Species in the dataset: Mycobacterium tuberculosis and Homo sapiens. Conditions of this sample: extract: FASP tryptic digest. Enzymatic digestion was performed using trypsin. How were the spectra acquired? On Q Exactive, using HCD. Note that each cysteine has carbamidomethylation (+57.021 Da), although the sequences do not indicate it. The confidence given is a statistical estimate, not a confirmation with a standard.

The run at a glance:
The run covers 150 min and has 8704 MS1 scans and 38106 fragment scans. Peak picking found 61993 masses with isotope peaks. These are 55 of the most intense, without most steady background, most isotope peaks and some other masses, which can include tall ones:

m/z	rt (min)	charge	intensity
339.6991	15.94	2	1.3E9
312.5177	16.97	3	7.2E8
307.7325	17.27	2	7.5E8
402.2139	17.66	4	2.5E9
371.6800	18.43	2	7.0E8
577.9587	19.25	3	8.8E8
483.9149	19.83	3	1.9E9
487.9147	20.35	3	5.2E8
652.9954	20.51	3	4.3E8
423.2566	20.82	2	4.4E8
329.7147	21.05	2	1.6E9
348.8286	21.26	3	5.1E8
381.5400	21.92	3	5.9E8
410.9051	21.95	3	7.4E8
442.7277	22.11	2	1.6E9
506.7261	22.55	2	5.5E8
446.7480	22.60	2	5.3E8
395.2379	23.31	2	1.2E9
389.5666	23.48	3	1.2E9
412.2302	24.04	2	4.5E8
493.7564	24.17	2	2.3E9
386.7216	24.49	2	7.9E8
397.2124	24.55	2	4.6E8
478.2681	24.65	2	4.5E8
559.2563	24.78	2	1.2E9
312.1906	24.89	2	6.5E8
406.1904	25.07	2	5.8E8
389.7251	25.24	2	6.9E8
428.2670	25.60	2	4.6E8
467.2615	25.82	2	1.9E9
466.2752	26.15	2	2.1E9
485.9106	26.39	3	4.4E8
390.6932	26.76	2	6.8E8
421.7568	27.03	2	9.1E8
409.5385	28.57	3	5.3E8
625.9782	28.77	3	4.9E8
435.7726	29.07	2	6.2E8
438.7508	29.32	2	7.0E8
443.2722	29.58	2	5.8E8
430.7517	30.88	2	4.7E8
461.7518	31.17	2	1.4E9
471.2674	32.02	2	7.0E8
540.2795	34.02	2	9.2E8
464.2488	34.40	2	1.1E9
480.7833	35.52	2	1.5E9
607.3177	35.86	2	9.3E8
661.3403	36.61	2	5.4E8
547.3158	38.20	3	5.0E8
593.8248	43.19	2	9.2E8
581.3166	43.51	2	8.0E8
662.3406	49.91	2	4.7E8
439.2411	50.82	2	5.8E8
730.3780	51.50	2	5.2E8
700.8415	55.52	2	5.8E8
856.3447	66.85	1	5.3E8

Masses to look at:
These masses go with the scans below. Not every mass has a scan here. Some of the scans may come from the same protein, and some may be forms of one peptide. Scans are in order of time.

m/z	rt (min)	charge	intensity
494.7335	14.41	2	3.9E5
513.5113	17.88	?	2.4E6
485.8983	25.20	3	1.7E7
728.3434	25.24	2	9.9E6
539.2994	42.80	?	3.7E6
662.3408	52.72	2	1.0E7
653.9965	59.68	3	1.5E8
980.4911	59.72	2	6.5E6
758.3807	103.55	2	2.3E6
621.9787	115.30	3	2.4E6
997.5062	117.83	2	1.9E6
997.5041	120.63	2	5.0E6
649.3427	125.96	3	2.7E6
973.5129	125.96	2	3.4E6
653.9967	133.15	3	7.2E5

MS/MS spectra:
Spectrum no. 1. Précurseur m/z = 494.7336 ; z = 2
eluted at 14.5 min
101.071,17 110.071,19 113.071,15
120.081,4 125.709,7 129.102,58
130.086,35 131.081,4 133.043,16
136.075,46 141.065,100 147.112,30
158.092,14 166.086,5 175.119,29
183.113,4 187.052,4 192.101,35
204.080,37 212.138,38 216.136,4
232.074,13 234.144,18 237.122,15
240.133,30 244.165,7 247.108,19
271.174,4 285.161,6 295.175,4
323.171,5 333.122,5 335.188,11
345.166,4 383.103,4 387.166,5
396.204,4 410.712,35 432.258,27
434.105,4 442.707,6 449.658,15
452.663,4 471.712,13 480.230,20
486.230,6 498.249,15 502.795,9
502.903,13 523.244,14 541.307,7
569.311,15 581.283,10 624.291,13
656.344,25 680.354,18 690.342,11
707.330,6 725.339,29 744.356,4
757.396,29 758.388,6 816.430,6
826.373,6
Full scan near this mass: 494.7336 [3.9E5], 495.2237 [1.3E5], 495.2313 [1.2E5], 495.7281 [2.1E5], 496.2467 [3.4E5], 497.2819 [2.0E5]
Ions assigned:
mz,ion
175.119,y1 +R
432.258,y4 +GSL
569.311,y5 +H
285.161,y5²⁺
656.344,y6 +S
757.396,y7 +T
232.074,b2 +CA
333.122,b3 +T
158.092,y1-NH3
271.174,y2-NH3
133.043,a1
204.080,a2
110.071,Imm-H
Best candidate: CATSHGSLR [98%]
From: BPI fold-containing family B member 1 (BPIFB1, Q8TDL5)

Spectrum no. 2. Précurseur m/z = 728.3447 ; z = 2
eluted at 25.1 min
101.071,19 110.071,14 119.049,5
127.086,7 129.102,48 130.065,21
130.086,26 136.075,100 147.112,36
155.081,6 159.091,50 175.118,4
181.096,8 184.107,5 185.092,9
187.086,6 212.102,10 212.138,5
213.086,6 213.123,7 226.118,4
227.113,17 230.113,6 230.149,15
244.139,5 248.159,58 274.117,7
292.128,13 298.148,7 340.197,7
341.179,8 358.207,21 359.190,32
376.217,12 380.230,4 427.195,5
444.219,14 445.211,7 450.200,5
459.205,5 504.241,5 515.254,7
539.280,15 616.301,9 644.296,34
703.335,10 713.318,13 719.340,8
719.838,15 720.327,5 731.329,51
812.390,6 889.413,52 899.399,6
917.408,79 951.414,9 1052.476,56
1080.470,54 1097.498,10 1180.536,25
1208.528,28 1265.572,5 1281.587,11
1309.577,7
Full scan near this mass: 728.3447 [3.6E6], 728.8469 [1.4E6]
Ions assigned:
mz,ion
147.112,y1 +K
248.159,y2 +T
376.217,y3 +Q
539.280,y4 +Y
812.390,y6 +SW
244.139,b2 +SR
444.219,b4 +AE
515.254,b5 +A
644.296,b6 +E
731.329,b7 +S
917.408,b8 +W
459.205,b8²⁺
1080.470,b9 +Y
1208.528,b10 +Q
1309.577,b11 +T
129.102,y1-H2O
130.086,y1-NH3
230.149,y2-H2O
358.207,y3-H2O
359.190,y3-NH3
227.113,b2-NH3
298.148,b3-NH3
427.195,b4-NH3
713.318,b7-H2O
899.399,b8-H2O
450.200,b8-H2O²⁺
616.301,a6
703.335,a7
889.413,a8
1052.476,a9
1180.536,a10
1281.587,a11
719.340,p-H2O²⁺
719.838,p-NH3²⁺
212.102,QT-H2O internal
230.113,QT internal
274.117,SW internal
292.128,YQ internal
101.071,Imm-Q
136.075,Imm-Y
159.091,Imm-W
Best candidate: SRAEAESWYQTK [99%]
From: Keratin, type II cytoskeletal 6C (KRT6C, P48668) (or a close relative), a common contaminant

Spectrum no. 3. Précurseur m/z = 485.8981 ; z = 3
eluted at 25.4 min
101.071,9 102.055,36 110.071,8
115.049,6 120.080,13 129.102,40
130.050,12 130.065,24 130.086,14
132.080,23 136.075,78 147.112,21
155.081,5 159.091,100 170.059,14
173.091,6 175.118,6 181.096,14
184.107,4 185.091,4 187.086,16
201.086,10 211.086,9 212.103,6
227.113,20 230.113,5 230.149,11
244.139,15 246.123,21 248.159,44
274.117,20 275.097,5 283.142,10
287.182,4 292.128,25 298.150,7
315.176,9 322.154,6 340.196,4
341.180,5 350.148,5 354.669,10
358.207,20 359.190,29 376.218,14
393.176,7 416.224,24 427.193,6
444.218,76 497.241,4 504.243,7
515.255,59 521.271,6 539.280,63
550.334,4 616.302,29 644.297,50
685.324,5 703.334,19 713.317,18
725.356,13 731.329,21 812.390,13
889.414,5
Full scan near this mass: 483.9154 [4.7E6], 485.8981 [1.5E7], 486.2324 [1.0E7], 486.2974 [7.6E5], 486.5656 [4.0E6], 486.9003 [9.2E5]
Same neutral mass as scan 2, at another charge and at about the same time. Recurring here: scan 2's b5, b6, b7, y1, y2, y3, y4 and y6.
Ions assigned:
mz,ion
147.112,y1 +K
248.159,y2 +T
376.218,y3 +Q
539.280,y4 +Y
725.356,y5 +W
812.390,y6 +S
244.139,b2 +SR
315.176,b3 +A
444.218,b4 +E
515.255,b5 +A
644.297,b6 +E
731.329,b7 +S
129.102,y1-H2O
130.086,y1-NH3
230.149,y2-H2O
358.207,y3-H2O
359.190,y3-NH3
521.271,y4-H2O
354.669,y5-NH3²⁺
227.113,b2-NH3
298.150,b3-NH3
427.193,b4-NH3
497.241,b5-H2O
713.317,b7-H2O
287.182,a3
416.224,a4
616.302,a6
703.334,a7
173.091,AE-CO internal
201.086,AE internal
212.103,QT-H2O internal
230.113,QT internal
246.123,SW-CO internal
274.117,SW internal
292.128,YQ internal
322.154,WY-CO internal
350.148,WY internal
393.176,YQT internal
101.071,Imm-Q
102.055,Imm-E
136.075,Imm-Y
159.091,Imm-W
Best candidate: SRAEAESWYQTK [99%]
From: Keratin, type II cytoskeletal 6C (KRT6C, P48668) (or a close relative), a common contaminant

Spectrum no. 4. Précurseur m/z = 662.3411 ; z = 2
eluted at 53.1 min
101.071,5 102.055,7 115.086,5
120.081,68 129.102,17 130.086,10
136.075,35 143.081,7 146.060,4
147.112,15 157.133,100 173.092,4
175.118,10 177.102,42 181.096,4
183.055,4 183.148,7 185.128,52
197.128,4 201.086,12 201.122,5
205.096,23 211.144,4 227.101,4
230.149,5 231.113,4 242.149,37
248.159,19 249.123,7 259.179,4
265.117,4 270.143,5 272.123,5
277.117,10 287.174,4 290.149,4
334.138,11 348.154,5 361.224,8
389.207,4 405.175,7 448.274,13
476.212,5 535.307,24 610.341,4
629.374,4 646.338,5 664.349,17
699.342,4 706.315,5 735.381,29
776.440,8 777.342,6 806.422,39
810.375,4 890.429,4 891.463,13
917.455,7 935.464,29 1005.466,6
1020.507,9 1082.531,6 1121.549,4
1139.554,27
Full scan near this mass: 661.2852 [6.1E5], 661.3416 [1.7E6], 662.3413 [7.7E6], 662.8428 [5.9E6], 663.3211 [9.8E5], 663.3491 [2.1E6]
Ions assigned:
mz,ion
147.112,y1 +K
248.159,y2 +T
448.274,y4 +SL
535.307,y5 +S
664.349,y6 +E
735.381,y7 +A
806.422,y8 +A
935.464,y9 +E
1082.531,y10 +F
1139.554,y11 +G
185.128,b2 +AL
242.149,b3 +G
129.102,y1-H2O
130.086,y1-NH3
230.149,y2-H2O
646.338,y6-H2O
917.455,y9-H2O
1121.549,y11-H2O
157.133,a2
115.086,AA-CO internal
143.081,AA internal
173.092,EA-CO internal
177.102,GF-CO internal
201.086,EA internal
201.122,SL internal
205.096,GF internal
249.123,FE-CO internal
272.123,EAA internal
277.117,FE internal
334.138,GFE internal
348.154,FEA internal
405.175,GFEA internal
102.055,Imm-E
120.081,Imm-F
Best candidate: ALGFEAAESSLTK [99%]
From: BPI fold-containing family B member 1 (BPIFB1, Q8TDL5)

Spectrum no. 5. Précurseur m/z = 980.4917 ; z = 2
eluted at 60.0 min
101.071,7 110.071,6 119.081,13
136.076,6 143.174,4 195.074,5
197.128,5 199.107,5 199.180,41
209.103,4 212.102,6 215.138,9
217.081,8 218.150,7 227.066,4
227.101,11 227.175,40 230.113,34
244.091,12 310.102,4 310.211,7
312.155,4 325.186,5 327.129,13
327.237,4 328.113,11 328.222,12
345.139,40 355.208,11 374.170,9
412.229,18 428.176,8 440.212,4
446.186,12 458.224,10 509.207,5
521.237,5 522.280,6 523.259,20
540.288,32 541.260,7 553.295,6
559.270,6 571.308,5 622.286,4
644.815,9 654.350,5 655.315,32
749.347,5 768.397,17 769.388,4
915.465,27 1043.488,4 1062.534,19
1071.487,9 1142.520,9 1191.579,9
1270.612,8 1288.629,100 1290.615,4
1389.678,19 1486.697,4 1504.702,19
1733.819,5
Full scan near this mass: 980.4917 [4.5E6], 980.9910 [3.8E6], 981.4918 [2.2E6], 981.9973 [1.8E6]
Ions assigned:
mz,ion
218.150,y2 +AK
355.208,y3 +H
412.229,y4 +G
540.288,y5 +Q
655.315,y6 +D
768.397,y7 +I
915.465,y8 +F
1062.534,y9 +F
1191.579,y10 +E
1288.629,y11 +P
644.815,y11²⁺
1389.678,y12 +T
1504.702,y13 +D
1733.819,y15 +TQ
227.175,b2 +IL
328.222,b3 +T
571.308,b5 +QD
523.259,y5-NH3
1270.612,y11-H2O
1486.697,y13-H2O
310.211,b3-H2O
553.295,b5-H2O
654.350,b6-H2O
199.180,a2
197.128,LT-H2O internal
199.107,TP internal
209.103,HA internal
212.102,TQ-H2O internal
215.138,LT internal
217.081,DT internal
227.101,PE internal
230.113,TQ internal
244.091,QD internal
327.129,TQD-H2O internal
345.139,TQD internal
374.170,PEF internal
446.186,TQDT internal
458.224,LTQD internal
521.237,PEFF internal
749.347,PEFFID internal
101.071,Imm-Q
110.071,Imm-H
Best candidate: ILTQDTPEFFIDQGHAK [99%]
From: BPI fold-containing family B member 1 (BPIFB1, Q8TDL5)

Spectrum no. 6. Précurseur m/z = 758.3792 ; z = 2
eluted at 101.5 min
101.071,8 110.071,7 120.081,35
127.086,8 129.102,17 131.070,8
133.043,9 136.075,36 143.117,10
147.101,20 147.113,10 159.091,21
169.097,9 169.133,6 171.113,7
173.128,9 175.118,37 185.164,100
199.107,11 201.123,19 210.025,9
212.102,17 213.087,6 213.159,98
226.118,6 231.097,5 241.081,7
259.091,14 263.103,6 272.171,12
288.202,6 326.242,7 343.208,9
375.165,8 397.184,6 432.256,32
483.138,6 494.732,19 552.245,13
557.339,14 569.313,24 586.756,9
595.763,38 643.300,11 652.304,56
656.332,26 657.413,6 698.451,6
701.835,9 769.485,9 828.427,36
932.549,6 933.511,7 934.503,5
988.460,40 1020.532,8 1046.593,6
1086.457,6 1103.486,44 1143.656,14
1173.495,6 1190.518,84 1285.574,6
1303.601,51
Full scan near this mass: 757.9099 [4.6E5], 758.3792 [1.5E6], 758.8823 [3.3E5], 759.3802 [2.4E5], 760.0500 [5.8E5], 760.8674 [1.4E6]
Against scan 1, the neutral mass is about 527.29 Da heavier. Shared peaks include that scan's y1, y4 and y5.
Ions assigned:
mz,ion
175.118,y1 +R
288.202,y2 +L
432.256,y4 +GS
569.313,y5 +H
828.427,y8 +ATS
988.460,y9 +C
494.732,y9²⁺
1103.486,y10 +D
552.245,y10²⁺
1190.518,y11 +S
595.763,y11²⁺
1303.601,y12 +L
652.304,y12²⁺
701.835,y13²⁺ +V
213.159,b2 +LV
326.242,b3 +L
1086.457,y10-NH3
1173.495,y11-NH3
586.756,y11-H2O²⁺
643.300,y12-H2O²⁺
185.164,a2
173.128,LS-CO internal
201.123,LS internal
397.184,ATSH internal
110.071,Imm-H
133.043,Imm-C(cam)
Best candidate: LVLSDCATSHGSLR [99%]
From: BPI fold-containing family B member 1 (BPIFB1, Q8TDL5)

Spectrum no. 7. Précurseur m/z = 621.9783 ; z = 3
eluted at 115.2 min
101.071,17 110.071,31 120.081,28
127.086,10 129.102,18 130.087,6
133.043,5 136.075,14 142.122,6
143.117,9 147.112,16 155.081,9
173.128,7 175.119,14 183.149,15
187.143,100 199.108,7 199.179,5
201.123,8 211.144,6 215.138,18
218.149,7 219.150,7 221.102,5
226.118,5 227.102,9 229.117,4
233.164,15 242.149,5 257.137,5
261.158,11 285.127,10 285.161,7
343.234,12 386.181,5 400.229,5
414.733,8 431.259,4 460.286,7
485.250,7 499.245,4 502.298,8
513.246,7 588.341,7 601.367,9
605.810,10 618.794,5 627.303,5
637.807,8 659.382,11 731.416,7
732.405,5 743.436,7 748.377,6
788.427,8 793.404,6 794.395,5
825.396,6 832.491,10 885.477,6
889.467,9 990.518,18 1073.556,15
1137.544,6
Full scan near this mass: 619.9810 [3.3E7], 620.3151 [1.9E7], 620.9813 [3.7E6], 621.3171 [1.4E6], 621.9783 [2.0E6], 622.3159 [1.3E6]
Ions assigned:
mz,ion
175.119,y1 +R
460.286,y4 +ATI
588.341,y5 +Q
659.382,y6 +A
788.427,y7 +E
889.467,y8 +T
990.518,y9 +T
1137.544,y10 +M[Oxidation]
637.807,y11²⁺ +H
825.396,y14²⁺ +VEF
215.138,b2 +TI
1073.556,y10-CH4SO
605.810,y11-CH4SO²⁺
793.404,y14-CH4SO²⁺
187.143,a2
201.123,VE-CO internal
229.117,VE internal
513.246,VEFH internal
101.071,Imm-Q
110.071,Imm-H
120.081,Imm-F
Best candidate: TIVEFHM[Oxidation]TTEAQATIR [99%]
From: BPI fold-containing family B member 1 (BPIFB1, Q8TDL5)

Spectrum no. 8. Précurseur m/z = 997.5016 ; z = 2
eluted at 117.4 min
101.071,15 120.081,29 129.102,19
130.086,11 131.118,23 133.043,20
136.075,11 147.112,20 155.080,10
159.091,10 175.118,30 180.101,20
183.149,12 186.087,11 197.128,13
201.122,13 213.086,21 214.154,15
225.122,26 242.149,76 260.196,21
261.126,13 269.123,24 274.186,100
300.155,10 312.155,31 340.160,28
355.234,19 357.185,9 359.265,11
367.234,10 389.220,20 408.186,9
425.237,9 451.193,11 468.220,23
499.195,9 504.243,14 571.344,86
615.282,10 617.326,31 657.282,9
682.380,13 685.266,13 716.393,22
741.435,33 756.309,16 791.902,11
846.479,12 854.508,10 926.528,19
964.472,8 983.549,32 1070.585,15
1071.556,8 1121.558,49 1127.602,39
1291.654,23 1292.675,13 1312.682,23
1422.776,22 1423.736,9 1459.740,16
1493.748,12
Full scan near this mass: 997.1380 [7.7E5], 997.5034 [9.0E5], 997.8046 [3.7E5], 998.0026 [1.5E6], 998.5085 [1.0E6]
Ions assigned:
mz,ion
147.112,y1 +K
260.196,y2 +L
359.265,y3 +V
571.344,y5 +PD
846.479,y7 +FQ
1121.558,y9 +GW[Dioxidation]
1291.654,y11 +GI
242.149,b2 +IQ
355.234,b3 +L
129.102,y1-H2O
130.086,y1-NH3
682.380,y6-NH3
225.122,b2-NH3
214.154,a2
312.155,PDV internal
425.237,PDVL internal
101.071,Imm-Q
120.081,Imm-F
159.091,Imm-W
Best candidate: IQLM[Oxidation]NSGIGW[Dioxidation]FQPDVLK [90%]
From: BPI fold-containing family B member 1 (BPIFB1, Q8TDL5)

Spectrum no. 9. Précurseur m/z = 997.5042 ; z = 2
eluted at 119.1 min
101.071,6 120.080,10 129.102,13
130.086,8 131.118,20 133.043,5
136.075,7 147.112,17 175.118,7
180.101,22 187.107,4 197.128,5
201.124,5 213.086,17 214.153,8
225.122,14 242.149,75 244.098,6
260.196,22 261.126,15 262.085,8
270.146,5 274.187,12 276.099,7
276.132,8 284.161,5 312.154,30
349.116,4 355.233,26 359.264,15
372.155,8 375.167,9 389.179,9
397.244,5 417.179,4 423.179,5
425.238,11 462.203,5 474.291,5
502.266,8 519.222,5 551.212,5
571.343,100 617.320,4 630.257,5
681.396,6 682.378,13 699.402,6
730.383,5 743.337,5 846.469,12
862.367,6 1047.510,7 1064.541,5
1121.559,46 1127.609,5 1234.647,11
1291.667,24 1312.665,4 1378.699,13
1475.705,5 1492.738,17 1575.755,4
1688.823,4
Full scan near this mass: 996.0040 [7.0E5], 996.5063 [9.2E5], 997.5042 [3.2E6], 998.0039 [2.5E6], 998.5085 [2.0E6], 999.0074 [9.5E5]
Same precursor as scan 8, but 2 min later. Shared peaks include scan 8's b3, y1, y2, y3, y5, y7, y9 and y11.
Ions assigned:
mz,ion
147.112,y1 +K
260.196,y2 +L
359.264,y3 +V
474.291,y4 +D
571.343,y5 +P
699.402,y6 +Q
846.469,y7 +F
1064.541,y8 +W[Dioxidation]
1121.559,y9 +G
1234.647,y10 +I
1291.667,y11 +G
1378.699,y12 +S
1492.738,y13 +N
242.149,b2 +IQ
355.233,b3 +L
502.266,b4 +M[Oxidation]
129.102,y1-H2O
130.086,y1-NH3
681.396,y6-H2O
682.378,y6-NH3
1047.510,y8-NH3
1475.705,y13-NH3
225.122,b2-NH3
743.337,b7-NH3
214.153,a2
213.086,PD internal
261.126,LM[Oxidation] internal
262.085,M[Oxidation]N internal
276.099,GW[Dioxidation] internal
276.132,FQ internal
312.154,PDV internal
349.116,M[Oxidation]NS internal
375.167,LM[Oxidation]N internal
389.179,IGW[Dioxidation] internal
425.238,PDVL internal
462.203,LM[Oxidation]NS internal
101.071,Imm-Q
120.080,Imm-F
Best candidate: IQLM[Oxidation]NSGIGW[Dioxidation]FQPDVLK [90%]
From: BPI fold-containing family B member 1 (BPIFB1, Q8TDL5)

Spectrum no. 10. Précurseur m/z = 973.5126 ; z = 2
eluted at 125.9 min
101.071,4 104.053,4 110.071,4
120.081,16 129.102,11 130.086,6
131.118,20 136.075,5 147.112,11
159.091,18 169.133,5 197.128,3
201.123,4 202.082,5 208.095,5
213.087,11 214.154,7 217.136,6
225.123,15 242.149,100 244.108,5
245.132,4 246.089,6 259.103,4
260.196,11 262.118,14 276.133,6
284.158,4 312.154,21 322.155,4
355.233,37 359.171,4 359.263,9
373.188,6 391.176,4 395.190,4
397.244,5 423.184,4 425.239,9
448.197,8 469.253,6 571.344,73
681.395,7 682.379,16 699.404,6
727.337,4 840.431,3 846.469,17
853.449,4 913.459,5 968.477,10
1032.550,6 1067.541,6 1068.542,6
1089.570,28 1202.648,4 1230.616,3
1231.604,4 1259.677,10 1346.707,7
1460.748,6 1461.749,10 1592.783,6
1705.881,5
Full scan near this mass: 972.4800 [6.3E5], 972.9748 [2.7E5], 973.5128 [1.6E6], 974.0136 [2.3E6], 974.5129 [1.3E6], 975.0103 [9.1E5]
Against scan 8, the neutral mass is about 47.98 Da lighter. Recurring here: that scan's b2, b3, y1, y2, y3, y5 and y7.
Ions assigned:
mz,ion
147.112,y1 +K
260.196,y2 +L
359.263,y3 +V
571.344,y5 +PD
699.404,y6 +Q
846.469,y7 +F
1032.550,y8 +W
1089.570,y9 +G
1202.648,y10 +I
1259.677,y11 +G
1346.707,y12 +S
1460.748,y13 +N
242.149,b2 +IQ
355.233,b3 +L
129.102,y1-H2O
130.086,y1-NH3
681.395,y6-H2O
682.379,y6-NH3
225.123,b2-NH3
727.337,b7-NH3
840.431,b8-NH3
214.154,a2
202.082,NS internal
213.087,PD internal
217.136,LM-CO internal
244.108,GW internal
245.132,LM internal
246.089,MN internal
259.103,NSG internal
276.133,FQ internal
312.154,PDV internal
359.171,LMN internal
373.188,QLM internal
391.176,GWF internal
425.239,PDVL internal
101.071,Imm-Q
104.053,Imm-M
120.081,Imm-F
159.091,Imm-W
1461.749,y13 M+1
Best candidate: IQLMNSGIGWFQPDVLK [99%]
From: BPI fold-containing family B member 1 (BPIFB1, Q8TDL5)

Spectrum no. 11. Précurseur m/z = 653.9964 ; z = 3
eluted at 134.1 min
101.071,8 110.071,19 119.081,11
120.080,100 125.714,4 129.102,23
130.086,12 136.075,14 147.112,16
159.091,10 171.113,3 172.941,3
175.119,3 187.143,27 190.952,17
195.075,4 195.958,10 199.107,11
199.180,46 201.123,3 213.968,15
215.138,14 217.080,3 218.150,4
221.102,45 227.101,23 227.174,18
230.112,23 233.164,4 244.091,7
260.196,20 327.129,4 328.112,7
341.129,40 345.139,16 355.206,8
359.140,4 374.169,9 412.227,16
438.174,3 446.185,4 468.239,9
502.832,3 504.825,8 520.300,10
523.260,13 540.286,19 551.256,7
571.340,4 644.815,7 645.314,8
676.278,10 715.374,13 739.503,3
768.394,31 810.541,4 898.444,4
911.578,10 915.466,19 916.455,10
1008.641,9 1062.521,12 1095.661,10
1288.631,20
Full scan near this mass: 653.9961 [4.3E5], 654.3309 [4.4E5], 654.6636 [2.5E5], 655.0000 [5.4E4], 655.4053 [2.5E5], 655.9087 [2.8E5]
Same neutral mass as scan 5, at another charge, but 74 min later. Recurring here: that scan's y3, y4, y5, y7, y8, y9, y11 and y11²⁺.
Ions assigned:
mz,ion
147.112,y1 +K
218.150,y2 +A
355.206,y3 +H
412.227,y4 +G
540.286,y5 +Q
768.394,y7 +ID
915.466,y8 +F
1062.521,y9 +F
1288.631,y11 +PE
644.815,y11²⁺
227.174,b2 +IL
898.444,b8
129.102,y1-H2O
130.086,y1-NH3
201.123,y2-NH3
523.260,y5-NH3
199.180,a2
171.113,TP-CO internal
187.143,LT-CO internal
199.107,TP internal
215.138,LT internal
217.080,DT internal
227.101,PE internal
230.112,TQ internal
244.091,QD internal
327.129,TQD-H2O internal
345.139,TQD internal
374.169,PEF internal
438.174,DQGH internal
446.185,TQDT internal
101.071,Imm-Q
110.071,Imm-H
120.080,Imm-F
645.314,y11²⁺ M+1
Best candidate: ILTQDTPEFFIDQGHAK [99%]
From: BPI fold-containing family B member 1 (BPIFB1, Q8TDL5)

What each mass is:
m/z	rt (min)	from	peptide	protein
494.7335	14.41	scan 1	CATSHGSLR	BPIFB1
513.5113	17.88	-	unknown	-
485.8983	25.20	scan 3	SRAEAESWYQTK	KRT6C (or a close relative), a contaminant
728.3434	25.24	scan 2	SRAEAESWYQTK	KRT6C (or a close relative), a contaminant
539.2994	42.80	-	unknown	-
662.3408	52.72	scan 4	ALGFEAAESSLTK	BPIFB1
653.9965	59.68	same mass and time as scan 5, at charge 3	ILTQDTPEFFIDQGHAK	BPIFB1
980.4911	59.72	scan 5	ILTQDTPEFFIDQGHAK	BPIFB1
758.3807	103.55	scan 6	LVLSDCATSHGSLR	BPIFB1
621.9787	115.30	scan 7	TIVEFHM[Oxidation]TTEAQATIR	BPIFB1
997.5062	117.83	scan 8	IQLM[Oxidation]NSGIGW[Dioxidation]FQPDVLK	BPIFB1
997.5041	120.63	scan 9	IQLM[Oxidation]NSGIGW[Dioxidation]FQPDVLK	BPIFB1
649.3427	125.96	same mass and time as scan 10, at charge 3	IQLMNSGIGWFQPDVLK	BPIFB1
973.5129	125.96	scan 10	IQLMNSGIGWFQPDVLK	BPIFB1
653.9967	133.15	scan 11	ILTQDTPEFFIDQGHAK	BPIFB1

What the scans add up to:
- Scans 1, 4, 5, 6, 7, 8, 9, 10 and 11: 6 peptides of BPI fold-containing family B member 1 (BPIFB1, Q8TDL5). These scans cover residues 127-142, 153-166, 340-356, 407-423 and 453-465 of its 484 residues.